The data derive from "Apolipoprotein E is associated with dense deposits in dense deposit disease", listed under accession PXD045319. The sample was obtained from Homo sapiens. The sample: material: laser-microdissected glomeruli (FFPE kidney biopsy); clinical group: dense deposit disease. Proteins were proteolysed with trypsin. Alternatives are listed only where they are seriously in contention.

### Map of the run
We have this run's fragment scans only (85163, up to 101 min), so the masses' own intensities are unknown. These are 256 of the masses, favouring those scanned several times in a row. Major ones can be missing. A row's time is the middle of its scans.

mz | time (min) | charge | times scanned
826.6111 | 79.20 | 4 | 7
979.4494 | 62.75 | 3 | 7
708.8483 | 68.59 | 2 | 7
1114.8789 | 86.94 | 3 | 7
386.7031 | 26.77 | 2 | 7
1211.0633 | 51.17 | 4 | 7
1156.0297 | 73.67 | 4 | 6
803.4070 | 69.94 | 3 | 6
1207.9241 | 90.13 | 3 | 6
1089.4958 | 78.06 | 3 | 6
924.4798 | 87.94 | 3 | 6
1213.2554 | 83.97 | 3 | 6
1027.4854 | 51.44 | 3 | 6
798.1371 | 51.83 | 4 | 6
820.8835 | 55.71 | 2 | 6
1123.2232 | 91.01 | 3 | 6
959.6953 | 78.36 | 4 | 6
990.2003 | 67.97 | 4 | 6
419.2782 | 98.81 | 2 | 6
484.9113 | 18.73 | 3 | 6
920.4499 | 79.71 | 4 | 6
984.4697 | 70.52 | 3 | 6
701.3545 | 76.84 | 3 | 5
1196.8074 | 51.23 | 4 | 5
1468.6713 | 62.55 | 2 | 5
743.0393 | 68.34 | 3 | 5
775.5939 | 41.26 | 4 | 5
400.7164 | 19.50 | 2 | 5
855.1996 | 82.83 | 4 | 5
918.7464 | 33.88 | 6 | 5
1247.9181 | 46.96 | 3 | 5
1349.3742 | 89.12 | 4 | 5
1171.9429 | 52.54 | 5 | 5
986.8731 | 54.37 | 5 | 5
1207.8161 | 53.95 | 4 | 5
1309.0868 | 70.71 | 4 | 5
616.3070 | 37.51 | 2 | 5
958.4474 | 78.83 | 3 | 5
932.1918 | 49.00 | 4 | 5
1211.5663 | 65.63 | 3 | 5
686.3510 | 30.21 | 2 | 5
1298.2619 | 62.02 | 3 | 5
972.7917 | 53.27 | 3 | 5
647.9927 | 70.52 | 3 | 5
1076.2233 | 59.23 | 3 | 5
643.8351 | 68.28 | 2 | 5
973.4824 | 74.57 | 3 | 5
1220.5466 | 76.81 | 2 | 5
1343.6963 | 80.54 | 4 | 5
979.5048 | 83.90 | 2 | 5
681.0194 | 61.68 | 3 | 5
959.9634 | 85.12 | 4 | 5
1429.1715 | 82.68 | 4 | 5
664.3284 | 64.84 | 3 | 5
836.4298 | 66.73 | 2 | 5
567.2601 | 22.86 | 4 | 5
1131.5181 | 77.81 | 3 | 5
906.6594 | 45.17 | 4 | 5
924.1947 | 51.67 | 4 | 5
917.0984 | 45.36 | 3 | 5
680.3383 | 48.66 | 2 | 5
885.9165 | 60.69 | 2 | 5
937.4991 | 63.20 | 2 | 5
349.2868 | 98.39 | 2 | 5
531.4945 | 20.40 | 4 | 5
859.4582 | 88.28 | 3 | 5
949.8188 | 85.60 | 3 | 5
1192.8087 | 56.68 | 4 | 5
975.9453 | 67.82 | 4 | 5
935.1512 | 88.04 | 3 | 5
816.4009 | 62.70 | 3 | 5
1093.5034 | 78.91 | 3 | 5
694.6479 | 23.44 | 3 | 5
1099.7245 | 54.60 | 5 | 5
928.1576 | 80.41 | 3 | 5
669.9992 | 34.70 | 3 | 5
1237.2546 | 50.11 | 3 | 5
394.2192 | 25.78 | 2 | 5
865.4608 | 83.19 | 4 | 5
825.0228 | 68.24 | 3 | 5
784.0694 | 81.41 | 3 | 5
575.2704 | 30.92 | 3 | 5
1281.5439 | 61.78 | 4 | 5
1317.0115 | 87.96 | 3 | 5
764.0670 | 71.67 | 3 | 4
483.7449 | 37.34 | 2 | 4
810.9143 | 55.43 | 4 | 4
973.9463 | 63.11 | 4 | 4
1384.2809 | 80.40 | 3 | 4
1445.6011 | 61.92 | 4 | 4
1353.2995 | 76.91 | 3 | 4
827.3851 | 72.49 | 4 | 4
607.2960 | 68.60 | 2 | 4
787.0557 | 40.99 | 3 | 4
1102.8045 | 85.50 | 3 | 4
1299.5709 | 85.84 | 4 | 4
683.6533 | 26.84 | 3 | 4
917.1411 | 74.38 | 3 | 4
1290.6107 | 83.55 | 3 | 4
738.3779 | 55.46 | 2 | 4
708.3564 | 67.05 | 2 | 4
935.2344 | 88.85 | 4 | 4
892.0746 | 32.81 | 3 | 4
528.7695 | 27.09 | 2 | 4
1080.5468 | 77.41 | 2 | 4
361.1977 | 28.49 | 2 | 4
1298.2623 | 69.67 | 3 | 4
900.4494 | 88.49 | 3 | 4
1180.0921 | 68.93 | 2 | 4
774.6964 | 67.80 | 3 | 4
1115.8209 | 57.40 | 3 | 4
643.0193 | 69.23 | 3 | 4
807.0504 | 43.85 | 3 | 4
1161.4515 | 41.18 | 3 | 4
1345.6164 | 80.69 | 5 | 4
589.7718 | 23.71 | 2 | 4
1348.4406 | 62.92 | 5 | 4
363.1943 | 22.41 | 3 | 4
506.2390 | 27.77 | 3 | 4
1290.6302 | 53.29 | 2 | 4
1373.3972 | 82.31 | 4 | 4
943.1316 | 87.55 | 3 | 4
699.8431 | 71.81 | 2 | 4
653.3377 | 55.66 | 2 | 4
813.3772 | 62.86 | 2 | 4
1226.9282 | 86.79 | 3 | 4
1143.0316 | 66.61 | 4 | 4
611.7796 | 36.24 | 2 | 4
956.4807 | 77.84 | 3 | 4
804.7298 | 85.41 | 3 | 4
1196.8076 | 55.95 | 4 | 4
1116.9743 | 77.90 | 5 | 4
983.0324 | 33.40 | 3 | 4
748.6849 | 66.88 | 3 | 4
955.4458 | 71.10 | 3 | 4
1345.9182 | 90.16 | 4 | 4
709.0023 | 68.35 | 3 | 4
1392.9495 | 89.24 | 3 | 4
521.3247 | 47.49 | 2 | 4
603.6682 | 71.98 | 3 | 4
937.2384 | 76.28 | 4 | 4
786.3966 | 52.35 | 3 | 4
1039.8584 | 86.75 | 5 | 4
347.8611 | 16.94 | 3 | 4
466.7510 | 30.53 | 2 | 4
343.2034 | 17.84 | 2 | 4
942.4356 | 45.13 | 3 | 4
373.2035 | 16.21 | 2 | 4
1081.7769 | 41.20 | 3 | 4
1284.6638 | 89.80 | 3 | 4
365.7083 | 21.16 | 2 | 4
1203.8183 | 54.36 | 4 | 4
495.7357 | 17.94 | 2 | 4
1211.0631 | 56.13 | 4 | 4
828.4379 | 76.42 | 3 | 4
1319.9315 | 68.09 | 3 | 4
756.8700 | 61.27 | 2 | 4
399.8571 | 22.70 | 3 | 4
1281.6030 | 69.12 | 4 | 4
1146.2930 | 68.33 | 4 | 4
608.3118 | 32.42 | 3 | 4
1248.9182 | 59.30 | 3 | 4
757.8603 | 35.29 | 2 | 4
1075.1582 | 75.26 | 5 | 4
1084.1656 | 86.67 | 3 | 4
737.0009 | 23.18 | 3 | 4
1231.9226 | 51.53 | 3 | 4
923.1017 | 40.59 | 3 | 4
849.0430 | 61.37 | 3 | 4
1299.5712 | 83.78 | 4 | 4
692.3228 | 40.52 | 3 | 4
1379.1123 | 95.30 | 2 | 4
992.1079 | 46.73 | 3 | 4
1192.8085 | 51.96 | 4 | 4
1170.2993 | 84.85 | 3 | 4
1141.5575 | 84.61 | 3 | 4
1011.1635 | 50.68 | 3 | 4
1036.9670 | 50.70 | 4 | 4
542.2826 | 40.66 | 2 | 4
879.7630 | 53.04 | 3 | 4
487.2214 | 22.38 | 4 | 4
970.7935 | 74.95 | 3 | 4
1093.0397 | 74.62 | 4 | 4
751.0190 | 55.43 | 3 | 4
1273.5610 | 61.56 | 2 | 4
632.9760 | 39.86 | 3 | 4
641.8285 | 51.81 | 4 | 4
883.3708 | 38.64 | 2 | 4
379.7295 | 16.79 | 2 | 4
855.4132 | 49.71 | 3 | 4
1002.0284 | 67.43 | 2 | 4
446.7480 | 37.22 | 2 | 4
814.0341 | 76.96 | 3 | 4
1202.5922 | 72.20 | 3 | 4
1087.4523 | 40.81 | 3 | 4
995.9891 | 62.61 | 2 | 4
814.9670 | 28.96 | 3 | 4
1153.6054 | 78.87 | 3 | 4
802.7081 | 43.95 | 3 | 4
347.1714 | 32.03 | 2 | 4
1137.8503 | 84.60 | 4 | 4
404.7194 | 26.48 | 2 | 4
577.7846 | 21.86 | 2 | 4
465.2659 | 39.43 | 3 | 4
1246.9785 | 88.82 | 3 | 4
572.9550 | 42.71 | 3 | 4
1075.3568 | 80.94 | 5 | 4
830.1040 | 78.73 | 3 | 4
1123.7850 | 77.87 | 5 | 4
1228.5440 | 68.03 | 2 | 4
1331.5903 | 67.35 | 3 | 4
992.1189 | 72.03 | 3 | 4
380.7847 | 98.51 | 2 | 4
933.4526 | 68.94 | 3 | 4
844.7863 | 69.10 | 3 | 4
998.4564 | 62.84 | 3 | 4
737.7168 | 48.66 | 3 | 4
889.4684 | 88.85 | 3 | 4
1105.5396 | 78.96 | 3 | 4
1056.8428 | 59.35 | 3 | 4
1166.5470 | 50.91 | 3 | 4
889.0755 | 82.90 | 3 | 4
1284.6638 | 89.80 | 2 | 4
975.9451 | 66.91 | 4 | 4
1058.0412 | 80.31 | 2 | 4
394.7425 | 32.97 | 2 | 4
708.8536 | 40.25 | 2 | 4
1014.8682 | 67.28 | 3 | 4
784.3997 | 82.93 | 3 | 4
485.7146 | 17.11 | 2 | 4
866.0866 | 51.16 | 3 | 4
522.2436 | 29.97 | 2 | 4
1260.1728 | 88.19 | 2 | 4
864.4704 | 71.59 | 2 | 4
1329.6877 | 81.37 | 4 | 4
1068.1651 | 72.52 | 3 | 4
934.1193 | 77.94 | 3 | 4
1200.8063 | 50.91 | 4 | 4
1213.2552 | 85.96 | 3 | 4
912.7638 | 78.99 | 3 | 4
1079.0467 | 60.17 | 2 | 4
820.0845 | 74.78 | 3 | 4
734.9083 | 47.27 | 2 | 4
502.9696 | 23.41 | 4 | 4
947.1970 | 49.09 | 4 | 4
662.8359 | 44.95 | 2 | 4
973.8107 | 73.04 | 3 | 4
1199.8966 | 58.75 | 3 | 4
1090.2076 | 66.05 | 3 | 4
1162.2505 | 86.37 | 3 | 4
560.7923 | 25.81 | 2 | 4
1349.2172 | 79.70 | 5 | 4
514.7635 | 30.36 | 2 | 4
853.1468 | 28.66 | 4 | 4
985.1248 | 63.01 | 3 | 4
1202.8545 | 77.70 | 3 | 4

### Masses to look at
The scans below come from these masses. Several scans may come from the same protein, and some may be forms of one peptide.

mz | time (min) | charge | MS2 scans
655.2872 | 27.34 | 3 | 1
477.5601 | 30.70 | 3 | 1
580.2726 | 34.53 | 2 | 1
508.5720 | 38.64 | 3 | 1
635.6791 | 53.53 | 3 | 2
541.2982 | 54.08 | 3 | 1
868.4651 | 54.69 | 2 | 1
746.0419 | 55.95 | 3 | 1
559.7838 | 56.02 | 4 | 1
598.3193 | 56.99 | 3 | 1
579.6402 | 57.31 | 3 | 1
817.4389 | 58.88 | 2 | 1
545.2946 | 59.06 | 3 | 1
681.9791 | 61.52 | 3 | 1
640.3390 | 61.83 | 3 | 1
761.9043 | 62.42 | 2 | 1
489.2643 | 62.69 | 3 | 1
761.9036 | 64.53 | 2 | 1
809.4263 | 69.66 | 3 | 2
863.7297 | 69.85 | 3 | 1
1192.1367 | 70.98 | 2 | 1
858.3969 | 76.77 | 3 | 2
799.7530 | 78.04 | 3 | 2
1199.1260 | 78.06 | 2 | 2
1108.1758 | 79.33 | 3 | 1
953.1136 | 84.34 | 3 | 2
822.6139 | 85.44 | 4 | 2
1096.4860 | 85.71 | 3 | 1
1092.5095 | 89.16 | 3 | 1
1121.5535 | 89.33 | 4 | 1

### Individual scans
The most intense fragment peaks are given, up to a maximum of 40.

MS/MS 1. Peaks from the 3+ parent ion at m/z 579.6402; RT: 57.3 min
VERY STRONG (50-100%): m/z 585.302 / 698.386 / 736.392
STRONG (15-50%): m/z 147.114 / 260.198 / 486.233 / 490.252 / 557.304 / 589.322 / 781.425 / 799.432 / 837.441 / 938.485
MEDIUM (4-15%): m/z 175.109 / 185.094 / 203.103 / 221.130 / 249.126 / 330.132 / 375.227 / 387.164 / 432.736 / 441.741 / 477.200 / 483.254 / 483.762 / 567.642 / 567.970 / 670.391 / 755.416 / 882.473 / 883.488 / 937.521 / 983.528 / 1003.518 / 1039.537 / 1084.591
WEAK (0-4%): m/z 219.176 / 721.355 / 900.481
Likeliest peptide: N[Deamidated]RDVVLTTTFVDDIK
Assignment confidence: confident
Matched peaks: 147.114 -> y1 | 260.198 -> y2 | 375.227 -> y3 | 490.252 -> y4 | 589.322 -> y5 | 736.392 -> y6 | 837.441 -> y7 | 938.485 -> y8 | 1039.537 -> y9 | 387.164 -> b3 | 486.233 -> b4 | 585.302 -> b5 | 698.386 -> b6 | 799.432 -> b7 | 900.481 -> b8 | 781.425 -> b7-18 | 882.473 -> b8-18 | 441.741 -> b8-18^2+ | 983.528 -> b9-18 | 557.304 -> a5 | 670.391 -> a6 | 175.109 -> TT-28 internal | 185.094 -> TT-18 internal | 203.103 -> TT internal | 221.130 -> TF-28 internal | 249.126 -> TF internal | 330.132 -> VDD internal | 477.200 -> FVDD internal

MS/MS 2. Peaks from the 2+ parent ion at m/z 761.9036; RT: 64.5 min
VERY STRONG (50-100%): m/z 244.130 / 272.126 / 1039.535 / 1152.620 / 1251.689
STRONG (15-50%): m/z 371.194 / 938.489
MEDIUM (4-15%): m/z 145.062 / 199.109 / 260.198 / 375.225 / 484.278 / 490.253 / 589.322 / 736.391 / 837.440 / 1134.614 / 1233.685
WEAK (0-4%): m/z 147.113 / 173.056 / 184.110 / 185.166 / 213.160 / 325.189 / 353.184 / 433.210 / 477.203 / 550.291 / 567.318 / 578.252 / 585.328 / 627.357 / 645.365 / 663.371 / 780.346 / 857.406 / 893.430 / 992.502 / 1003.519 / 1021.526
Against scan 1, the neutral mass is about 214.11 Da lighter. Shared peaks include that scan's y2, y3, y4, y5, y6, y7, y8 and y9. Shifted by that mass: that scan's b3 to 173.056 (b1 here), b4 to 272.126 (b2 here), b5 to 371.194 (b3 here), b6 to 484.278 (b4 here), b7 to 585.328 (b5 here).
Likeliest peptide: [Carbamidomethyl]-DVVLTTTFVDDIK
Assignment confidence: fairly confident
Matched peaks: 147.113 -> y1 | 260.198 -> y2 | 375.225 -> y3 | 490.253 -> y4 | 589.322 -> y5 | 736.391 -> y6 | 837.440 -> y7 | 938.489 -> y8 | 1039.535 -> y9 | 1152.620 -> y10 | 1251.689 -> y11 | 173.056 -> b1 | 272.126 -> b2 | 371.194 -> b3 | 484.278 -> b4 | 585.328 -> b5 | 1021.526 -> y9-18 | 1134.614 -> y10-18 | 1233.685 -> y11-18 | 353.184 -> b3-18 | 567.318 -> b5-18 | 145.062 -> a1 | 244.130 -> a2 | 185.166 -> VL-28 internal | 213.160 -> VL internal | 477.203 -> FVDD internal

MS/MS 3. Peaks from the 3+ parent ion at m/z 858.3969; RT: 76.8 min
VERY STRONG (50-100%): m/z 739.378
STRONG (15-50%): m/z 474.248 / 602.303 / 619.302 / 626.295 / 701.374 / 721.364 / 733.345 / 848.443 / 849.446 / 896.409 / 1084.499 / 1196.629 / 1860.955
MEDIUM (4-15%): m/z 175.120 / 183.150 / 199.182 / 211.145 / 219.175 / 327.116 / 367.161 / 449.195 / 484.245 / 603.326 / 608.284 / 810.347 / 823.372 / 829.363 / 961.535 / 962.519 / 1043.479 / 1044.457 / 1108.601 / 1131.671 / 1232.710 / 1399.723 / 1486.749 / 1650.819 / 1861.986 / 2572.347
Likeliest peptide: ILGMDPLSTPFDNEFYNGLC[Carbamidomethyl]NR
Assignment confidence: fairly confident
Matched peaks: 175.120 -> y1 | 449.195 -> y3 | 619.302 -> y5 | 733.345 -> y6 | 896.409 -> y7 | 1043.479 -> y8 | 199.182 -> a2

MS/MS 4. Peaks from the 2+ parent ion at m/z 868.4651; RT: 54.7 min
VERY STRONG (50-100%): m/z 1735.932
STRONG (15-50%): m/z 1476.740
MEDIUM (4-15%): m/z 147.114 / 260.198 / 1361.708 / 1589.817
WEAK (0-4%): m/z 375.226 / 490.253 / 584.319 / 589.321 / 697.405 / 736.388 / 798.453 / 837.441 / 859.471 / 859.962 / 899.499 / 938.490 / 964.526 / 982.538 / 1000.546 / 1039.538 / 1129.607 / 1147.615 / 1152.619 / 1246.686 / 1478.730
Against scan 1, this peptide measures about 0.98 Da lighter. Shared peaks include scan 1's y2, y3, y4, y5, y6, y7, y8 and y9. Shifted by that mass: scan 1's b5 to 584.319, b6 to 697.405, b7 to 798.453, b8 to 899.499.
Likeliest peptide: NRDVVLTTTFVDDIK
Assignment confidence: confident
Matched peaks: 147.114 -> y1 | 260.198 -> y2 | 375.226 -> y3 | 490.253 -> y4 | 589.321 -> y5 | 736.388 -> y6 | 837.441 -> y7 | 938.490 -> y8 | 1039.538 -> y9 | 1152.619 -> y10 | 584.319 -> b5 | 697.405 -> b6 | 798.453 -> b7 | 899.499 -> b8 | 1000.546 -> b9 | 1147.615 -> b10 | 1246.686 -> b11 | 1361.708 -> b12 | 1476.740 -> b13 | 1589.817 -> b14 | 982.538 -> b9-18 | 1129.607 -> b10-18 | 859.471 -> precursor-18^2+ | 859.962 -> precursor-17^2+ | 1735.932 -> precursor

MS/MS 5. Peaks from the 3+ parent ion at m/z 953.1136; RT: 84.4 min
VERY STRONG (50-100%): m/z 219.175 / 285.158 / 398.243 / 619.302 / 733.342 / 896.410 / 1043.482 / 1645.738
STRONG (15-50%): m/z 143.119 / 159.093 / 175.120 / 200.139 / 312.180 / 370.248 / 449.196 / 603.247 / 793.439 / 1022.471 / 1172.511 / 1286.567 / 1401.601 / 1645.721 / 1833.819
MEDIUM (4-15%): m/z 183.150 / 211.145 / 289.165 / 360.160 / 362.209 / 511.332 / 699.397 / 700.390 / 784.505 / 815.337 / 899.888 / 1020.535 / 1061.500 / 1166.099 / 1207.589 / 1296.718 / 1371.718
Compared with scan 3, this peptide measures about 284.15 Da heavier. The peaks in common include that scan's y1, y3, y5, y6, y7 and y8.
Likeliest peptide: GINILGMDPLSTPFDNEFYNGLC[Carbamidomethyl]NR
Assignment confidence: confident
Matched peaks: 175.120 -> y1 | 289.165 -> y2 | 449.196 -> y3 | 619.302 -> y5 | 733.342 -> y6 | 896.410 -> y7 | 1043.482 -> y8 | 1172.511 -> y9 | 1286.567 -> y10 | 1401.601 -> y11 | 1645.721 -> y13 | 1833.819 -> y15 | 1022.471 -> y17^2+ | 285.158 -> b3 | 398.243 -> b4 | 511.332 -> b5 | 699.397 -> b7 | 143.119 -> a2 | 370.248 -> a4 | 183.150 -> PL-28 internal | 211.145 -> PL internal | 360.160 -> PFD internal | 603.247 -> PFDNE internal

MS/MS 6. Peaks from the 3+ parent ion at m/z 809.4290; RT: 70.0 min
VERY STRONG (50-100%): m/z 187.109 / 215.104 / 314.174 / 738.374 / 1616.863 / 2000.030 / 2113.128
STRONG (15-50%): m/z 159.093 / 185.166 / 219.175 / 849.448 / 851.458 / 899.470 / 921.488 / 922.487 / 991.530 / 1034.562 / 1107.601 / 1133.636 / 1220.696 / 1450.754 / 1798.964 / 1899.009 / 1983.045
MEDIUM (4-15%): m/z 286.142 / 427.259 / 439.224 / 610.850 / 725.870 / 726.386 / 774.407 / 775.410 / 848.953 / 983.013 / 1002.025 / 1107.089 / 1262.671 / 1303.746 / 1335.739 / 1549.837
Likeliest peptide: DVVLTTTFVDDIK[Carbamidomethyl]ALPTTYEK
Assignment confidence: fairly confident
Matched peaks: 439.224 -> y3 | 738.374 -> y6 | 851.458 -> y7 | 922.487 -> y8 | 1107.601 -> y9 | 1220.696 -> y10 | 610.850 -> y10^2+ | 1335.739 -> y11 | 1450.754 -> y12 | 725.870 -> y12^2+ | 1549.837 -> y13 | 775.410 -> y13^2+ | 848.953 -> y14^2+ | 899.470 -> y15^2+ | 1899.009 -> y16 | 2000.030 -> y17 | 2113.128 -> y18 | 215.104 -> b2 | 314.174 -> b3 | 427.259 -> b4 | 1983.045 -> y17-17 | 991.530 -> y17-18^2+ | 187.109 -> a2

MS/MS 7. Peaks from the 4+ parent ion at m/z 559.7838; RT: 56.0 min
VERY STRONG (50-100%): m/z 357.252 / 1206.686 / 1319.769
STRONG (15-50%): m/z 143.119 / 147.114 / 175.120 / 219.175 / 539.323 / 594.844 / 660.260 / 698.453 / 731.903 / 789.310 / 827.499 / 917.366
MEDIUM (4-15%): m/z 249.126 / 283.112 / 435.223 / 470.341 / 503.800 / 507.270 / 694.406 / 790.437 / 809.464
Likeliest peptide: TEHYEEQIEAFK[Methyl]SIIQEK
Assignment confidence: doubtful
Alternatives: TEHYEEQIEAFKSIIQE[Methyl]K (doubtful)
The peaks do not settle the modification site.
Matched peaks (first sequence): 147.114 -> y1 | 503.800 -> y8^2+ | 539.323 -> y9^2+ | 1206.686 -> y10 | 1319.769 -> y11 | 660.260 -> b5 | 789.310 -> b6 | 917.366 -> b7 | 594.844 -> y10-18^2+

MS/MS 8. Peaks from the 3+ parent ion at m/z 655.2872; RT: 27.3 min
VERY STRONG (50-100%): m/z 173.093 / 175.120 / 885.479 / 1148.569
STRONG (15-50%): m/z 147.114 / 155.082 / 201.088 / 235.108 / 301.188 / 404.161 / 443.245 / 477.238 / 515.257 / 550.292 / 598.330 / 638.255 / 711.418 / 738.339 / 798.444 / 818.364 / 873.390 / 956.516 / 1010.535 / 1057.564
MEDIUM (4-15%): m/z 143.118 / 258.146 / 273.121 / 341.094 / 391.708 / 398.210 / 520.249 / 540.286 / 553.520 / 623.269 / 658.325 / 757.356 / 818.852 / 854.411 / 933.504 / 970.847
Likeliest peptide: AEQC[Carbamidomethyl]C[Carbamidomethyl]EETASSISLH[Carbamidomethyl]GK
Assignment confidence: leaning
Matched peaks: 147.114 -> y1 | 398.210 -> y3 | 598.330 -> y5 | 711.418 -> y6 | 798.444 -> y7 | 885.479 -> y8 | 443.245 -> y8^2+ | 956.516 -> y9 | 1057.564 -> y10 | 658.325 -> y12^2+ | 738.339 -> y13^2+ | 818.364 -> y14^2+ | 201.088 -> b2 | 873.390 -> y15-18^2+ | 173.093 -> a2

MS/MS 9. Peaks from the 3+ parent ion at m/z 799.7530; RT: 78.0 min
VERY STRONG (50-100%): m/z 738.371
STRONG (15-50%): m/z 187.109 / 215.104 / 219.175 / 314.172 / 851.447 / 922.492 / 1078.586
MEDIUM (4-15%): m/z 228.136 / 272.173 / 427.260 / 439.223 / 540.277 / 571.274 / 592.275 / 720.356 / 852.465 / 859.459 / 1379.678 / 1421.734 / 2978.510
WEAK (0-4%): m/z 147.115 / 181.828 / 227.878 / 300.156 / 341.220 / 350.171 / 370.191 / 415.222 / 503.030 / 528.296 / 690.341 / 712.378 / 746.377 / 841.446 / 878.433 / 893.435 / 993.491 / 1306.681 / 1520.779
Relative to scan 6, the neutral mass is about 29.03 Da lighter. The peaks in common include scan 6's b2, b3, b4, y3, y6, y7 and y8. Moved by the same mass: scan 6's y9 to 1078.586, y12 to 1421.734, y13 to 1520.779.
Likeliest peptide: DVVLTTTFVDDIK[Formyl]ALPTTYEK
Assignment confidence: fairly confident
Matched peaks: 147.115 -> y1 | 439.223 -> y3 | 540.277 -> y4 | 738.371 -> y6 | 851.447 -> y7 | 922.492 -> y8 | 1078.586 -> y9 | 1306.681 -> y11 | 1421.734 -> y12 | 1520.779 -> y13 | 215.104 -> b2 | 314.172 -> b3 | 427.260 -> b4 | 528.296 -> b5 | 720.356 -> y6-18 | 712.378 -> b7-18 | 859.459 -> b8-18 | 187.109 -> a2 | 228.136 -> K[Formyl]A internal | 300.156 -> PTT internal | 341.220 -> IK[Formyl]A internal | 350.171 -> TTF internal

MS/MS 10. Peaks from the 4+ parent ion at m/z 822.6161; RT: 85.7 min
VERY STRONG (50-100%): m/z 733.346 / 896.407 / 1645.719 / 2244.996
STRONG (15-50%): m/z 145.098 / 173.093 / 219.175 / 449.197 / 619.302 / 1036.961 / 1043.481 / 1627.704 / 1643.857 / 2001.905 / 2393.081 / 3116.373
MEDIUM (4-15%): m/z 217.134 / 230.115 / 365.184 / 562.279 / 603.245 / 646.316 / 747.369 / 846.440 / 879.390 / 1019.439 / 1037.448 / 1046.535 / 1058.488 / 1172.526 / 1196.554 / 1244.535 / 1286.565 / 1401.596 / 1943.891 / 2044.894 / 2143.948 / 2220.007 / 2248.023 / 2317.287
Likeliest peptide: TAGYGINILGMDPLSTPFDNEFYNGLC[Carbamidomethyl]NR plus a calcium ion in place of two protons (+37.947 Da), site not determined
Assignment confidence: tentative
Matched peaks: 449.197 -> y3 | 562.279 -> y4 | 619.302 -> y5 | 733.346 -> y6 | 896.407 -> y7 | 1043.481 -> y8 | 1172.526 -> y9 | 1286.565 -> y10 | 1401.596 -> y11 | 1645.719 -> y13 | 173.093 -> b2 | 230.115 -> b3 | 1244.535 -> b12 | 2001.905 -> b19 | 2244.996 -> b21 | 879.390 -> y7-17 | 1627.704 -> y13-18 | 145.098 -> a2 | 603.245 -> PFDNE internal

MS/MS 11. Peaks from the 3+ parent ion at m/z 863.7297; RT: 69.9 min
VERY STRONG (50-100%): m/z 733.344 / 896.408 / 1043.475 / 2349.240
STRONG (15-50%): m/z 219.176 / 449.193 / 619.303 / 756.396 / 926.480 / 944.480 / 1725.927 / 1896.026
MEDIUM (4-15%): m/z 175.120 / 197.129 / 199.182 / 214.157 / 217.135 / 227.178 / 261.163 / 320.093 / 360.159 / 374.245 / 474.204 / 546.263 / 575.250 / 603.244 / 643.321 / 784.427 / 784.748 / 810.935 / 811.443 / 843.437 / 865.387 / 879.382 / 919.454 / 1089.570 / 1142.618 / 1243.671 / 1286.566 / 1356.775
Against scan 3, the neutral mass is about 16.00 Da heavier. The peaks in common include scan 3's y1, y3, y5, y6, y7 and y8.
Likeliest peptide: ILGM[Oxidation]DPLSTPFDNEFYNGLC[Carbamidomethyl]NR
Assignment confidence: confident
Matched peaks: 175.120 -> y1 | 449.193 -> y3 | 619.303 -> y5 | 733.344 -> y6 | 896.408 -> y7 | 1043.475 -> y8 | 1286.566 -> y10 | 227.178 -> b2 | 546.263 -> b5 | 643.321 -> b6 | 756.396 -> b7 | 843.437 -> b8 | 944.480 -> b9 | 879.382 -> y7-17 | 926.480 -> b9-18 | 199.182 -> a2 | 320.093 -> GM[Oxidation]D internal | 360.159 -> PFD internal | 474.204 -> PFDN internal | 603.244 -> PFDNE internal

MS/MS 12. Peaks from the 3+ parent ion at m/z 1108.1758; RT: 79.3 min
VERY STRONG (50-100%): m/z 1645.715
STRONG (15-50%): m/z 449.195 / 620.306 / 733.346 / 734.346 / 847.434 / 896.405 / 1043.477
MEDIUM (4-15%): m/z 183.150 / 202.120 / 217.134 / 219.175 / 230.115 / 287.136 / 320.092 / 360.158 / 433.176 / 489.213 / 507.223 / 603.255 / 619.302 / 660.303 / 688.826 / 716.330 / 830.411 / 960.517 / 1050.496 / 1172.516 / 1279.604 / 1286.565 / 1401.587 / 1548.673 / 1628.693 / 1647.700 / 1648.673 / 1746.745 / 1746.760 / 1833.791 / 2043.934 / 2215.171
Against scan 11, the neutral mass is about 733.34 Da heavier. Recurring here: that scan's y3, y5, y6, y7, y8 and y10. Shifted by that mass: that scan's b2 to 960.517 (b9 here), b5 to 1279.604 (b12 here).
Likeliest peptide: [Carbamidomethyl]-TAGYGINILGM[Oxidation]DPLSTPFDNEFYNGLC[Carbamidomethyl]NR
Assignment confidence: leaning
Matched peaks: 449.195 -> y3 | 619.302 -> y5 | 733.346 -> y6 | 896.405 -> y7 | 1043.477 -> y8 | 1172.516 -> y9 | 1286.565 -> y10 | 1401.587 -> y11 | 1548.673 -> y12 | 1645.715 -> y13 | 1746.760 -> y14 | 1833.791 -> y15 | 2043.934 -> y17 | 230.115 -> b2 | 287.136 -> b3 | 507.223 -> b5 | 620.306 -> b6 | 734.346 -> b7 | 847.434 -> b8 | 960.517 -> b9 | 1279.604 -> b12 | 1628.693 -> y13-17 | 489.213 -> b5-18 | 830.411 -> b8-17 | 202.120 -> a2 | 320.092 -> GM[Oxidation]D internal | 360.158 -> PFD internal | 433.176 -> LGM[Oxidation]D internal

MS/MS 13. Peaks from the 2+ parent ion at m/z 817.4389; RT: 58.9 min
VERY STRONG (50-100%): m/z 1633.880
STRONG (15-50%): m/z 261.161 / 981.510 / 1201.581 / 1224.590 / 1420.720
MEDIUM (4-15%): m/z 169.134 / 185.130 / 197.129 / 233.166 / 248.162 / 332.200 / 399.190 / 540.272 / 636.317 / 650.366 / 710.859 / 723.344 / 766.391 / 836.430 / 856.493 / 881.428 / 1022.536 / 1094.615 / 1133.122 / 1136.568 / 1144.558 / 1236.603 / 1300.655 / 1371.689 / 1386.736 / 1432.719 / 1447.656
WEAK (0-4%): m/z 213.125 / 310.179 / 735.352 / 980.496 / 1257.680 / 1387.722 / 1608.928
Likeliest peptide: [Carbamidomethyl]-RPWNVASLIYETK
Assignment confidence: doubtful
Matched peaks: 248.162 -> y2 | 540.272 -> y4 | 1420.720 -> y12 | 981.510 -> b8 | 1094.615 -> b9 | 1257.680 -> b10 | 1386.736 -> b11 | 636.317 -> y5-17 | 836.430 -> y7-17 | 1633.880 -> precursor

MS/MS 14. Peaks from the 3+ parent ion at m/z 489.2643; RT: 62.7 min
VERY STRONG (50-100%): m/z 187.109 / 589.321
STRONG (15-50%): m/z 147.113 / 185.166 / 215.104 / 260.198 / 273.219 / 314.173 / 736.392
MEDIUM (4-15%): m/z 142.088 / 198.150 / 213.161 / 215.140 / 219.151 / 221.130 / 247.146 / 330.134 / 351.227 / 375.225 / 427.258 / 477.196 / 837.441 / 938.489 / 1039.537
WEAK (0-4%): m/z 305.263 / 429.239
Against scan 2, this peptide measures about 57.02 Da lighter. The peaks in common include that scan's y1, y2, y3, y5, y6, y7, y8 and y9. Moved by the same mass: scan 2's b2 to 215.104, b3 to 314.173, b4 to 427.258.
Likeliest peptide: DVVLTTTFVDDIK
Assignment confidence: confident
Matched peaks: 147.113 -> y1 | 260.198 -> y2 | 375.225 -> y3 | 589.321 -> y5 | 736.392 -> y6 | 837.441 -> y7 | 938.489 -> y8 | 1039.537 -> y9 | 215.104 -> b2 | 314.173 -> b3 | 427.258 -> b4 | 187.109 -> a2 | 185.166 -> VL-28 internal | 213.161 -> VL internal | 215.140 -> LT internal | 219.151 -> FV-28 internal | 247.146 -> FV internal | 330.134 -> VDD internal

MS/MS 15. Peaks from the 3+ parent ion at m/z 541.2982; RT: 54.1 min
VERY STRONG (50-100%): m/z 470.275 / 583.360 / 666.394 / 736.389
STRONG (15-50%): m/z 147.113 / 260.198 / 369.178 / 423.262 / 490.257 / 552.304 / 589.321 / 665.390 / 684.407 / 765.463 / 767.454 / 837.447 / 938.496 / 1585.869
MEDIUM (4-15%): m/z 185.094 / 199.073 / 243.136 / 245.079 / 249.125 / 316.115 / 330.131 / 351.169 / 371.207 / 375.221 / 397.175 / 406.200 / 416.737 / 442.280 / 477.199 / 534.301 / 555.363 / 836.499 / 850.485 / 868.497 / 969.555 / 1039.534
Against scan 2, this peptide measures about 99.08 Da heavier. Recurring here: scan 2's y2, y3, y4, y5, y6, y7, y8 and y9. Moved by the same mass: that scan's b2 to 371.207 (b3 here), b3 to 470.275 (b4 here), b4 to 583.360 (b5 here), b5 to 684.407 (b6 here).
Likeliest peptide: RDVVLTTTFVDDIK
Assignment confidence: confident
Matched peaks: 147.113 -> y1 | 260.198 -> y2 | 375.221 -> y3 | 490.257 -> y4 | 589.321 -> y5 | 736.389 -> y6 | 837.447 -> y7 | 938.496 -> y8 | 1039.534 -> y9 | 371.207 -> b3 | 470.275 -> b4 | 583.360 -> b5 | 684.407 -> b6 | 666.394 -> b6-18 | 767.454 -> b7-18 | 868.497 -> b8-18 | 442.280 -> a4 | 555.363 -> a5 | 249.125 -> TF internal | 330.131 -> VDD internal | 477.199 -> FVDD internal

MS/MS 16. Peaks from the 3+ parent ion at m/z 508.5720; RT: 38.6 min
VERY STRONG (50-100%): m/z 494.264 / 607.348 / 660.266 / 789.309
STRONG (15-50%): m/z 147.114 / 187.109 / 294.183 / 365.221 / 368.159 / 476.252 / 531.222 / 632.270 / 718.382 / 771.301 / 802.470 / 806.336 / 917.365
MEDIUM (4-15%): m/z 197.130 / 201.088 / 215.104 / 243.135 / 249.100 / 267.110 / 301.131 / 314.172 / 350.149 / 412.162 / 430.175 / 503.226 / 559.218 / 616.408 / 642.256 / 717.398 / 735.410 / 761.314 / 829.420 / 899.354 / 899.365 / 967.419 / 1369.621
Likeliest peptide: TEHYEEQIEAFK
Assignment confidence: confident
Matched peaks: 147.114 -> y1 | 294.183 -> y2 | 365.221 -> y3 | 494.264 -> y4 | 607.348 -> y5 | 735.410 -> y6 | 368.159 -> b3 | 531.222 -> b4 | 660.266 -> b5 | 789.309 -> b6 | 917.365 -> b7 | 476.252 -> y4-18 | 717.398 -> y6-18 | 718.382 -> y6-17 | 350.149 -> b3-18 | 642.256 -> b5-18 | 771.301 -> b6-18 | 899.354 -> b7-18 | 503.226 -> a4 | 632.270 -> a5 | 761.314 -> a6 | 201.088 -> EA internal | 243.135 -> IE internal | 249.100 -> EH-18 internal | 267.110 -> EH internal | 301.131 -> HY internal | 314.172 -> IEA internal | 412.162 -> EHY-18 internal | 430.175 -> EHY internal | 559.218 -> EHYE internal

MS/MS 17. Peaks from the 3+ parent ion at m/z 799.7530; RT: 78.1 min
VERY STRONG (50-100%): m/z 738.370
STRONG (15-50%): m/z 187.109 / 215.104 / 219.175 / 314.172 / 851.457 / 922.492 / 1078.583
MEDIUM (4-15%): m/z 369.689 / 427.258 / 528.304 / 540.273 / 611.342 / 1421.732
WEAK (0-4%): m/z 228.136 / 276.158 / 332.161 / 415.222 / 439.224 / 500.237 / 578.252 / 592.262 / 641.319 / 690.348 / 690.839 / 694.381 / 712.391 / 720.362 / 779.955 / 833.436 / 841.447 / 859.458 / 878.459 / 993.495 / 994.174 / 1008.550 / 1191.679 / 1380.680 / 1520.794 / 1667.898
The same precursor as scan 9 and at about the same time. Shared peaks include that scan's y3, y4, y6, y7, y8, y9, y12 and y13.
Likeliest peptide: DVVLTTTFVDDIK[Formyl]ALPTTYEK
Assignment confidence: fairly confident
Matched peaks: 276.158 -> y2 | 439.224 -> y3 | 540.273 -> y4 | 641.319 -> y5 | 738.370 -> y6 | 369.689 -> y6^2+ | 851.457 -> y7 | 922.492 -> y8 | 1078.583 -> y9 | 1191.679 -> y10 | 1421.732 -> y12 | 1520.794 -> y13 | 215.104 -> b2 | 314.172 -> b3 | 427.258 -> b4 | 528.304 -> b5 | 720.362 -> y6-18 | 833.436 -> y7-18 | 611.342 -> b6-18 | 712.391 -> b7-18 | 859.458 -> b8-18 | 187.109 -> a2 | 228.136 -> K[Formyl]A internal | 500.237 -> DDIK[Formyl] internal | 592.262 -> PTTYE internal

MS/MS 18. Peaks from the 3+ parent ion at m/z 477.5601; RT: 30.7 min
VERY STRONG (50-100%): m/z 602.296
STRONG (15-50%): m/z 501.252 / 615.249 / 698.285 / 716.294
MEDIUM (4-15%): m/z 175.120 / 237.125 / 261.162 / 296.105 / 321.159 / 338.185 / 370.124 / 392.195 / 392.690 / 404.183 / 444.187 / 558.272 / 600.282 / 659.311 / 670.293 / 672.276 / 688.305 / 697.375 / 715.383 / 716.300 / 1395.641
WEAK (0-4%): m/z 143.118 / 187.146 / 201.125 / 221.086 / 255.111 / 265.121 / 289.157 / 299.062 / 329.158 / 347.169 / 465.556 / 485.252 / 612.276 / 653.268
Likeliest peptide: [Carbamidomethyl]-DRDGNTLTYYR
Assignment confidence: leaning
Matched peaks: 175.120 -> y1 | 338.185 -> y2 | 501.252 -> y3 | 602.296 -> y4 | 715.383 -> y5 | 329.158 -> b2 | 444.187 -> b3 | 615.249 -> b5 | 716.294 -> b6 | 321.159 -> y2-17 | 697.375 -> y5-18 | 485.252 -> y8-18^2+ | 698.285 -> b6-18 | 688.305 -> a6 | 237.125 -> TY-28 internal | 265.121 -> TY internal

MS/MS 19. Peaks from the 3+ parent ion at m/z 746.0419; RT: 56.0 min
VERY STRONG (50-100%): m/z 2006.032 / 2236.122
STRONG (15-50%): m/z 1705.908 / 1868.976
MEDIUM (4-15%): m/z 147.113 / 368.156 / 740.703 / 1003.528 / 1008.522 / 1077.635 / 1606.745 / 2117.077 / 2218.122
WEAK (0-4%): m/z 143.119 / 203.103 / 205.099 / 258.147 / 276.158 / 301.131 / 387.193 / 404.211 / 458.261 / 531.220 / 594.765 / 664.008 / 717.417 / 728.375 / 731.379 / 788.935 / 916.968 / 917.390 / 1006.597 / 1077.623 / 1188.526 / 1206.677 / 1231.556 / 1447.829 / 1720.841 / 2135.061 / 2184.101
Compared with scan 16, the neutral mass is about 712.41 Da heavier. The peaks in common include scan 16's b3, b4 and y1. Moved by the same mass: that scan's y2 to 1006.597 (y8 here), y3 to 1077.635 (y9 here), y4 to 1206.677 (y10 here), y6 to 1447.829 (y12 here).
Likeliest peptide: TEHYEEQIEAFK[Methyl]SIIQEK
Assignment confidence: fairly confident
Matched peaks: 147.113 -> y1 | 276.158 -> y2 | 404.211 -> y3 | 717.417 -> y6 | 1006.597 -> y8 | 1077.635 -> y9 | 1206.677 -> y10 | 1447.829 -> y12 | 788.935 -> y13^2+ | 1705.908 -> y14 | 1868.976 -> y15 | 2006.032 -> y16 | 1003.528 -> y16^2+ | 2135.061 -> y17 | 368.156 -> b3 | 531.220 -> b4 | 1606.745 -> b13 | 916.968 -> b15^2+ | 258.147 -> y2-18 | 387.193 -> y3-17 | 2117.077 -> y17-18 | 203.103 -> a2 | 2236.122 -> precursor | 301.131 -> HY internal

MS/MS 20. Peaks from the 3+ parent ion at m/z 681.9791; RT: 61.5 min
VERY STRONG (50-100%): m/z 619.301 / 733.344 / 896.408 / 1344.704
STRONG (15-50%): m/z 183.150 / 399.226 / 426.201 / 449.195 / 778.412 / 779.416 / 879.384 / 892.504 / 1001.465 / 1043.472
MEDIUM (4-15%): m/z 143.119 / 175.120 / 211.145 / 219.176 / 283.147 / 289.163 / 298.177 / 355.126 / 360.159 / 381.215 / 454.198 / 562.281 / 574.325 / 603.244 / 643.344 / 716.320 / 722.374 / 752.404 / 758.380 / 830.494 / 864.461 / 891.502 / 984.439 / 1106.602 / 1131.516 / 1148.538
Against scan 3, this peptide measures about 529.25 Da lighter. Shared peaks include that scan's y1, y3, y5, y6, y7 and y8.
Likeliest peptide: PLSTPFDNEFYNGLC[Carbamidomethyl]NR
Assignment confidence: confident
Matched peaks: 175.120 -> y1 | 289.163 -> y2 | 449.195 -> y3 | 562.281 -> y4 | 619.301 -> y5 | 733.344 -> y6 | 896.408 -> y7 | 1043.472 -> y8 | 211.145 -> b2 | 298.177 -> b3 | 399.226 -> b4 | 643.344 -> b6 | 758.380 -> b7 | 1001.465 -> b9 | 1148.538 -> b10 | 716.320 -> y6-17 | 879.384 -> y7-17 | 381.215 -> b4-18 | 984.439 -> b9-17 | 1131.516 -> b10-17 | 183.150 -> a2 | 360.159 -> PFD internal | 603.244 -> PFDNE internal

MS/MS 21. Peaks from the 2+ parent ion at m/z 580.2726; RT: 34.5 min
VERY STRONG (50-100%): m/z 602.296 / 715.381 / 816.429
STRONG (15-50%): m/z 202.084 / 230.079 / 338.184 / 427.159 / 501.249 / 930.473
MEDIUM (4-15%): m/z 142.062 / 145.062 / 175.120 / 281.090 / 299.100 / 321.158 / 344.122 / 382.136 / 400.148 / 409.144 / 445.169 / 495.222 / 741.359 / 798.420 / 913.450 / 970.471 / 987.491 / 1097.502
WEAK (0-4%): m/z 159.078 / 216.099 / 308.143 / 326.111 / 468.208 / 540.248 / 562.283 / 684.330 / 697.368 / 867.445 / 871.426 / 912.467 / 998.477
Likeliest peptide: [Carbamidomethyl]-DGNTLTYYR
Assignment confidence: fairly confident
Matched peaks: 175.120 -> y1 | 338.184 -> y2 | 501.249 -> y3 | 602.296 -> y4 | 715.381 -> y5 | 816.429 -> y6 | 930.473 -> y7 | 987.491 -> y8 | 230.079 -> b2 | 344.122 -> b3 | 445.169 -> b4 | 321.158 -> y2-17 | 697.368 -> y5-18 | 798.420 -> y6-18 | 912.467 -> y7-18 | 913.450 -> y7-17 | 970.471 -> y8-17 | 326.111 -> b3-18 | 427.159 -> b4-18 | 540.248 -> b5-18 | 145.062 -> a1 | 202.084 -> a2 | 216.099 -> NT internal

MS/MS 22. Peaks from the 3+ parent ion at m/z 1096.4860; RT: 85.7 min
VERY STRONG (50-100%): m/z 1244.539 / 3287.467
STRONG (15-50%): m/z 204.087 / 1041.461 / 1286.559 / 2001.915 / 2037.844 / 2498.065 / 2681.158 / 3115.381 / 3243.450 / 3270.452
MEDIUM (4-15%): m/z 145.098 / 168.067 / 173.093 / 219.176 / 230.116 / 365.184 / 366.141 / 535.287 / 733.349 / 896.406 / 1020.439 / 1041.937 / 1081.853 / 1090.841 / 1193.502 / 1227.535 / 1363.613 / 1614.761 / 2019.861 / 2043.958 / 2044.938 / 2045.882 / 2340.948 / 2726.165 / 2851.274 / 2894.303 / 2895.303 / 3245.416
Likeliest peptide: TAGYGINILGMDPLSTPFDNEFYNGLC[Carbamidomethyl]NR and a calcium ion in place of two protons (+37.947 Da), position not fixed by the fragments
Assignment confidence: tentative
Matched peaks: 733.349 -> y6 | 896.406 -> y7 | 1286.559 -> y10 | 2043.958 -> y17 | 2498.065 -> y21 | 2895.303 -> y25 | 3115.381 -> y27 | 173.093 -> b2 | 230.116 -> b3 | 1244.539 -> b12 | 2001.915 -> b19 | 2726.165 -> b25 | 145.098 -> a2 | 3287.467 -> precursor

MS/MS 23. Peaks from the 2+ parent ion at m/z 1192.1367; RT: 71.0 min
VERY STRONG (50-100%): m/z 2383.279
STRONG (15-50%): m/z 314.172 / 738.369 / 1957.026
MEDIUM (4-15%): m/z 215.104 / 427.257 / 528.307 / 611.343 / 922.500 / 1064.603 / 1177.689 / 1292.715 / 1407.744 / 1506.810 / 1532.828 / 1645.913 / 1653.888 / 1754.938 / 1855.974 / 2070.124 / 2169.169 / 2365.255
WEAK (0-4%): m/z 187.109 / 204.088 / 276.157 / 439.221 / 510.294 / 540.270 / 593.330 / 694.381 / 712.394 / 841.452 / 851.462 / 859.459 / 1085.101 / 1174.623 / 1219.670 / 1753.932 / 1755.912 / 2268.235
Compared with scan 6, this peptide measures about 43.01 Da lighter. Shared peaks include that scan's b2, b3, b4, y3, y6, y7 and y8. Shifted by that mass: that scan's y9 to 1064.603, y10 to 1177.689, y11 to 1292.715, y12 to 1407.744, y13 to 1506.810.
Likeliest peptide: DVVLTTTFVDDIK[Methyl]ALPTTYEK
Assignment confidence: fairly confident
Matched peaks: 276.157 -> y2 | 439.221 -> y3 | 540.270 -> y4 | 738.369 -> y6 | 851.462 -> y7 | 922.500 -> y8 | 1064.603 -> y9 | 1177.689 -> y10 | 1292.715 -> y11 | 1407.744 -> y12 | 1506.810 -> y13 | 1653.888 -> y14 | 1754.938 -> y15 | 1855.974 -> y16 | 1957.026 -> y17 | 2070.124 -> y18 | 2169.169 -> y19 | 1085.101 -> y19^2+ | 2268.235 -> y20 | 215.104 -> b2 | 314.172 -> b3 | 427.257 -> b4 | 528.307 -> b5 | 1532.828 -> b14 | 1645.913 -> b15 | 510.294 -> b5-18 | 611.343 -> b6-18 | 712.394 -> b7-18 | 859.459 -> b8-18 | 187.109 -> a2 | 2383.279 -> precursor

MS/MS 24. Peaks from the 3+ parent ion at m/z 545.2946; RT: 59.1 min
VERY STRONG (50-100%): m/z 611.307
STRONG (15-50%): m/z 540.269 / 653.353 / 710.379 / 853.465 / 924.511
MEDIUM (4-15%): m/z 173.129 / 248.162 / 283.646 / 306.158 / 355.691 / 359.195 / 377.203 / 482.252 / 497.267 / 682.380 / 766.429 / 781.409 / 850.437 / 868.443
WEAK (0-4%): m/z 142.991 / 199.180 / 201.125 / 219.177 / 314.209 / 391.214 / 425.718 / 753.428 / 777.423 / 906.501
Likeliest peptide: [Carbamidomethyl]-RPWNVASLIYETK
Assignment confidence: leaning
Matched peaks: 248.162 -> y2 | 377.203 -> y3 | 540.269 -> y4 | 653.353 -> y5 | 766.429 -> y6 | 853.465 -> y7 | 924.511 -> y8 | 497.267 -> b3 | 611.307 -> b4 | 306.158 -> b4^2+ | 710.379 -> b5 | 355.691 -> b5^2+ | 781.409 -> b6 | 391.214 -> b6^2+ | 868.443 -> b7 | 359.195 -> y3-18 | 906.501 -> y8-18 | 850.437 -> b7-18 | 425.718 -> b7-18^2+ | 482.252 -> b8-18^2+ | 682.380 -> a5 | 173.129 -> SL-28 internal | 201.125 -> SL internal | 314.209 -> SLI internal

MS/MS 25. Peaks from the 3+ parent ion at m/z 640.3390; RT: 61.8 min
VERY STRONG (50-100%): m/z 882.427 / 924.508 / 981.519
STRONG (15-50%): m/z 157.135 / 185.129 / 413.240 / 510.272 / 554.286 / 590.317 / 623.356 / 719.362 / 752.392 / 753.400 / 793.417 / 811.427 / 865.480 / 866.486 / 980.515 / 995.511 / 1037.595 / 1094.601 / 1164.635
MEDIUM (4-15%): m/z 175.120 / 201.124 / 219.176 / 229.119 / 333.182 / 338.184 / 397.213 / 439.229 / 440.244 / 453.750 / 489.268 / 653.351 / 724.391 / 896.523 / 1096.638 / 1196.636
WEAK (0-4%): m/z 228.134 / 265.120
Likeliest peptide: RPWNVASLIYETK[Formyl]GEK
Assignment confidence: fairly confident
Matched peaks: 333.182 -> y3 | 489.268 -> y4 | 590.317 -> y5 | 719.362 -> y6 | 882.427 -> y7 | 995.511 -> y8 | 440.244 -> b3 | 554.286 -> b4 | 653.351 -> b5 | 724.391 -> b6 | 811.427 -> b7 | 924.508 -> b8 | 1037.595 -> b9 | 793.417 -> b7-18 | 397.213 -> b7-18^2+ | 453.750 -> b8-18^2+ | 201.124 -> SL internal

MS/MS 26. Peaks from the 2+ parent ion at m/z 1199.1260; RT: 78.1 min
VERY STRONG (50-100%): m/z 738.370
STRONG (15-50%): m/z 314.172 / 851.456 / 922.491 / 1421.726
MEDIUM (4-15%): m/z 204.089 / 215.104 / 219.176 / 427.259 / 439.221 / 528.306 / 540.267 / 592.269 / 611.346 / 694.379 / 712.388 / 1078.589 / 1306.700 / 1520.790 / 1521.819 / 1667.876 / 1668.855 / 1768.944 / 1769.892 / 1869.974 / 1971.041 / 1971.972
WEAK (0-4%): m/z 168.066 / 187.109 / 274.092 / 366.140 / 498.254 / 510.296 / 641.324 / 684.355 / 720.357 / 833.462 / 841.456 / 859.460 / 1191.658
Same neutral mass as scan 9, at another charge and at about the same time. Shared peaks include that scan's y4, y6, y7, y8, y9, y11, y12 and y13.
Likeliest peptide: DVVLTTTFVDDIK[Formyl]ALPTTYEK
Assignment confidence: fairly confident
Matched peaks: 439.221 -> y3 | 540.267 -> y4 | 641.324 -> y5 | 738.370 -> y6 | 851.456 -> y7 | 922.491 -> y8 | 1078.589 -> y9 | 1191.658 -> y10 | 1306.700 -> y11 | 1421.726 -> y12 | 1520.790 -> y13 | 1667.876 -> y14 | 1768.944 -> y15 | 1869.974 -> y16 | 1971.041 -> y17 | 215.104 -> b2 | 314.172 -> b3 | 427.259 -> b4 | 528.306 -> b5 | 720.357 -> y6-18 | 833.462 -> y7-18 | 510.296 -> b5-18 | 611.346 -> b6-18 | 712.388 -> b7-18 | 859.460 -> b8-18 | 187.109 -> a2 | 592.269 -> PTTYE internal

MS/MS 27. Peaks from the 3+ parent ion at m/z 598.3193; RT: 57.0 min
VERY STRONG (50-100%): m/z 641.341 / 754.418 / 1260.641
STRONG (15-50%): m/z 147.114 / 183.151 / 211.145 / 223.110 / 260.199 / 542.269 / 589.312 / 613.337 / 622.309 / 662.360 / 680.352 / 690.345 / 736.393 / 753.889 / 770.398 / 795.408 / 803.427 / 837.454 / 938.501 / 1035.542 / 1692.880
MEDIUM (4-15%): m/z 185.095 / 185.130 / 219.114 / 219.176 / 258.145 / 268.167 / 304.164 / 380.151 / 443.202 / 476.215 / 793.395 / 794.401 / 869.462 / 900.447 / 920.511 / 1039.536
Against scan 4, the neutral mass is about 57.02 Da heavier. The peaks in common include that scan's y1, y2, y5, y6, y8 and y9. Shifted by that mass: that scan's b5 to 641.341, b6 to 754.418.
Likeliest peptide: [Carbamidomethyl]-NRDVVLTTTFVDDIK
Assignment confidence: leaning
Matched peaks: 147.114 -> y1 | 260.199 -> y2 | 589.312 -> y5 | 736.393 -> y6 | 938.501 -> y8 | 1039.536 -> y9 | 443.202 -> b3 | 542.269 -> b4 | 641.341 -> b5 | 754.418 -> b6 | 837.454 -> b7-18

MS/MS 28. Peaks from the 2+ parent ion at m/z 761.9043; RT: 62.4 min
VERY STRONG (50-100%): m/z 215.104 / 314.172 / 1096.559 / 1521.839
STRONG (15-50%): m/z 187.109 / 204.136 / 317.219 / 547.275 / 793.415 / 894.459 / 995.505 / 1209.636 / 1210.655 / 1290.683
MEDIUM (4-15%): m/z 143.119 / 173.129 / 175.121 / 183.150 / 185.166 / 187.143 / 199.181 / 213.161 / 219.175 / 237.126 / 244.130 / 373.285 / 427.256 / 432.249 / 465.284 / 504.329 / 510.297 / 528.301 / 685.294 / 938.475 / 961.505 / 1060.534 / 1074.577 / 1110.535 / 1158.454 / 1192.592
Likeliest peptide: unassigned

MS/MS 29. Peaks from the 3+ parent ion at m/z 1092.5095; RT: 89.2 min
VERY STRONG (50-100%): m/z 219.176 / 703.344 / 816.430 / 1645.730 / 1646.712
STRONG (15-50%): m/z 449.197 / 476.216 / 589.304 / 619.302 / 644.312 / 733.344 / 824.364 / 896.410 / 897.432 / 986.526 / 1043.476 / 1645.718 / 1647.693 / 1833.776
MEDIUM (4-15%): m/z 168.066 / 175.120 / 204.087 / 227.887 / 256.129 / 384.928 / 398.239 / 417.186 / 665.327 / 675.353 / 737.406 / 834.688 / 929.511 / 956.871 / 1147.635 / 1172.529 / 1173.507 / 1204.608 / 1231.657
Against scan 5, this peptide measures about 418.19 Da heavier. Recurring here: that scan's y1, y3, y5, y6, y7, y8, y9 and y13. Moved by the same mass: that scan's b3 to 703.344 (b7 here), b4 to 816.430 (b8 here), b5 to 929.511 (b9 here).
Likeliest peptide: [Delta:H(2)C(2)]-TAGYGINILGMDPLSTPFDNEFYNGLC[Carbamidomethyl]NR
Assignment confidence: fairly confident
Matched peaks: 175.120 -> y1 | 449.197 -> y3 | 619.302 -> y5 | 733.344 -> y6 | 896.410 -> y7 | 1043.476 -> y8 | 1172.529 -> y9 | 1645.718 -> y13 | 1833.776 -> y15 | 256.129 -> b3 | 476.216 -> b5 | 589.304 -> b6 | 703.344 -> b7 | 816.430 -> b8 | 929.511 -> b9 | 986.526 -> b10 | 675.353 -> a7 | 398.239 -> GINI internal | 1646.712 -> y13 isotope

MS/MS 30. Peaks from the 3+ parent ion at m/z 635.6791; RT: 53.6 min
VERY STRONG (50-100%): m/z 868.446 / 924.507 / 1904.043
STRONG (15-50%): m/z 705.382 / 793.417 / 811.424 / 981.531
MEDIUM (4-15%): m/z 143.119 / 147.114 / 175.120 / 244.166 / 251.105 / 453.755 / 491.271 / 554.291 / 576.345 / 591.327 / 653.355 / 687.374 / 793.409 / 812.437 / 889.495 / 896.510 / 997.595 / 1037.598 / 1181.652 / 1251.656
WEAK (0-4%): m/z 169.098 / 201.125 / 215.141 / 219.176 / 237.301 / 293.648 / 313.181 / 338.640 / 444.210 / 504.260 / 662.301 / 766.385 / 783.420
Compared with scan 25, the neutral mass is about 13.98 Da lighter. Shared peaks include scan 25's b4, b5, b7, b8 and b9. Moved by the same mass: scan 25's y5 to 576.345, y6 to 705.382, y7 to 868.446, y8 to 981.531.
Likeliest peptide: RPWNVASLIYETK[Methyl]GEK
Assignment confidence: leaning
Alternatives: RPWNVASLIYETKGE[Methyl]K (doubtful)
The peaks do not settle the modification site.
Matched peaks (first sequence): 147.114 -> y1 | 576.345 -> y5 | 705.382 -> y6 | 868.446 -> y7 | 981.531 -> y8 | 491.271 -> y8^2+ | 1181.652 -> y10 | 591.327 -> y10^2+ | 554.291 -> b4 | 653.355 -> b5 | 811.424 -> b7 | 924.507 -> b8 | 1037.598 -> b9 | 687.374 -> y6-18 | 793.409 -> b7-18 | 453.755 -> b8-18^2+ | 896.510 -> a8 | 201.125 -> SL internal | 244.166 -> TK[Methyl] internal

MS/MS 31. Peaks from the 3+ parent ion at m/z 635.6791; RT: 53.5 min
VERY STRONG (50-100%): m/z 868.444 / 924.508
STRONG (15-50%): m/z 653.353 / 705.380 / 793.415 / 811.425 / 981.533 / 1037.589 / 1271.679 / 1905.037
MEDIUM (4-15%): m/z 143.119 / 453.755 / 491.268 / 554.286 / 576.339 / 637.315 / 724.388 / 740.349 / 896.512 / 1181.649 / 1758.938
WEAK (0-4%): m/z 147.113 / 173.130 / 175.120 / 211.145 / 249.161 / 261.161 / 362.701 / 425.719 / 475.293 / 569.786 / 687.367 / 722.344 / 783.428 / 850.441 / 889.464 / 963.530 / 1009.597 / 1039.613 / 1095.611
Compared with scan 25, this peptide measures about 13.98 Da lighter. The peaks in common include that scan's b4, b5, b6, b7, b8 and b9. Shifted by that mass: that scan's y4 to 475.293, y5 to 576.339, y6 to 705.380, y7 to 868.444, y8 to 981.533.
Likeliest peptide: RPWNVASLIYETK[Methyl]GEK
Assignment confidence: leaning
Alternatives: RPWNVASLIYETKGE[Methyl]K (doubtful); RPWNVASLIYETKGEK[Methyl] (doubtful)
The peaks do not settle the modification site.
Matched peaks (first sequence): 147.113 -> y1 | 475.293 -> y4 | 576.339 -> y5 | 705.380 -> y6 | 868.444 -> y7 | 981.533 -> y8 | 491.268 -> y8^2+ | 1181.649 -> y10 | 554.286 -> b4 | 653.353 -> b5 | 724.388 -> b6 | 362.701 -> b6^2+ | 811.425 -> b7 | 924.508 -> b8 | 1037.589 -> b9 | 1758.938 -> b15 | 687.367 -> y6-18 | 850.441 -> y7-18 | 425.719 -> y7-18^2+ | 963.530 -> y8-18 | 793.415 -> b7-18 | 453.755 -> b8-18^2+ | 783.428 -> a7 | 896.512 -> a8 | 1009.597 -> a9 | 1905.037 -> precursor

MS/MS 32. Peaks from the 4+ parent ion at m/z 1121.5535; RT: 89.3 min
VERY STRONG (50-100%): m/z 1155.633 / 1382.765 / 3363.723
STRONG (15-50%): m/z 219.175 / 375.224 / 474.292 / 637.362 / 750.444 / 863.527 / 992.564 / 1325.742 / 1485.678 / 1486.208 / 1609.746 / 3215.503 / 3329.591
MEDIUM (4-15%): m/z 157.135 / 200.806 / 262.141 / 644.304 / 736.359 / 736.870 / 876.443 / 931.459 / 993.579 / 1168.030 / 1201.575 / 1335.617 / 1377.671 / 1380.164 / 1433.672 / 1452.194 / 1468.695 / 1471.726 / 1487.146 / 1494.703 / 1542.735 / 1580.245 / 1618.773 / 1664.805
Likeliest peptide: ALPTTYEKGEYFAFLETYGTHYSSSGSLGGLYELIYVLDK
Assignment confidence: fairly confident
Matched peaks: 262.141 -> y2 | 375.224 -> y3 | 474.292 -> y4 | 637.362 -> y5 | 750.444 -> y6 | 863.527 -> y7 | 992.564 -> y8 | 1155.633 -> y9 | 1325.742 -> y11 | 1382.765 -> y12 | 1433.672 -> y38^3+ | 1471.726 -> b13 | 736.359 -> b13^2+ | 1618.773 -> b14 | 1335.617 -> b23^2+ | 1494.703 -> b27^2+ | 3215.503 -> b30 | 1664.805 -> b31^2+ | 1201.575 -> b21-18^2+ | 1485.678 -> b27-18^2+ | 1542.735 -> b28-17^2+ | 157.135 -> a2

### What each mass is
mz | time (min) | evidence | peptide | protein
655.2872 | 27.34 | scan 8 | AEQC[Carbamidomethyl]C[Carbamidomethyl]EETASSISLH[Carbamidomethyl]GK (uncertain) | C9, if the peptide is right
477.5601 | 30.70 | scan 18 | [Carbamidomethyl]-DRDGNTLTYYR (uncertain) | C9, if the peptide is right
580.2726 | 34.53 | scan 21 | [Carbamidomethyl]-DGNTLTYYR | C9
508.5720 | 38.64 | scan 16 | TEHYEEQIEAFK | C9
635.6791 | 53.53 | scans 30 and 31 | RPWNVASLIYETK[Methyl]GEK (uncertain) | C9, if the peptide is right
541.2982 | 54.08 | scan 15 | RDVVLTTTFVDDIK | C9
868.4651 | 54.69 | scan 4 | NRDVVLTTTFVDDIK | C9
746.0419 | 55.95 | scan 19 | TEHYEEQIEAFK[Methyl]SIIQEK | C9
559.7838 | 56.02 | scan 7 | TEHYEEQIEAFK[Methyl]SIIQEK (only a guess) | C9, if the peptide is right
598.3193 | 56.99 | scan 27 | [Carbamidomethyl]-NRDVVLTTTFVDDIK (uncertain) | C9, if the peptide is right
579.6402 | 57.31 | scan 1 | N[Deamidated]RDVVLTTTFVDDIK | C9
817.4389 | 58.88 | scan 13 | [Carbamidomethyl]-RPWNVASLIYETK (only a guess) | C9, if the peptide is right
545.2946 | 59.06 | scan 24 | [Carbamidomethyl]-RPWNVASLIYETK (uncertain) | C9, if the peptide is right
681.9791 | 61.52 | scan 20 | PLSTPFDNEFYNGLC[Carbamidomethyl]NR | C9
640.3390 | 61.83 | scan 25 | RPWNVASLIYETK[Formyl]GEK | C9
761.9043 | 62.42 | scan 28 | unknown | -
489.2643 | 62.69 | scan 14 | DVVLTTTFVDDIK | C9
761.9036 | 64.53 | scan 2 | [Carbamidomethyl]-DVVLTTTFVDDIK | C9
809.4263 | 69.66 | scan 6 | DVVLTTTFVDDIK[Carbamidomethyl]ALPTTYEK | C9
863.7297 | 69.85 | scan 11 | ILGM[Oxidation]DPLSTPFDNEFYNGLC[Carbamidomethyl]NR | C9
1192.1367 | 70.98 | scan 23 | DVVLTTTFVDDIK[Methyl]ALPTTYEK | C9
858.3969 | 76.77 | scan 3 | ILGMDPLSTPFDNEFYNGLC[Carbamidomethyl]NR | C9
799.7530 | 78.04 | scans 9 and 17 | DVVLTTTFVDDIK[Formyl]ALPTTYEK | C9
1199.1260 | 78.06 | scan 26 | DVVLTTTFVDDIK[Formyl]ALPTTYEK | C9
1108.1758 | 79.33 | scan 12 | [Carbamidomethyl]-TAGYGINILGM[Oxidation]DPLSTPFDNEFYNGLC[Carbamidomethyl]NR (uncertain) | C9, if the peptide is right
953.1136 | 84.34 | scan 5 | GINILGMDPLSTPFDNEFYNGLC[Carbamidomethyl]NR | C9
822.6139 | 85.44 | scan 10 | TAGYGINILGMDPLSTPFDNEFYNGLC[Carbamidomethyl]NR, carrying a calcium ion in place of two protons (+37.947 Da) at an undetermined site (only a guess) | C9, if the peptide is right
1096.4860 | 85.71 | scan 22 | TAGYGINILGMDPLSTPFDNEFYNGLC[Carbamidomethyl]NR, carrying a calcium ion in place of two protons (+37.947 Da) at an undetermined site (only a guess) | C9, if the peptide is right
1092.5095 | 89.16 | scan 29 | [Delta:H(2)C(2)]-TAGYGINILGMDPLSTPFDNEFYNGLC[Carbamidomethyl]NR | C9
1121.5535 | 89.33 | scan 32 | ALPTTYEKGEYFAFLETYGTHYSSSGSLGGLYELIYVLDK | C9

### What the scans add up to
- Scans 1, 2, 3, 4, 5, 6, 9, 11, 14, 15, 16, 17, 19, 20, 21, 23, 25, 26, 29, 31 and 32: 13 peptides of Complement component C9 (C9, P02748). These scans cover residues 155-183, 186-210, 214-231 and 310-364 of its 559 residues. Scans 7, 8, 10, 12, 13, 18, 22, 24, 27 and 30 may belong here too.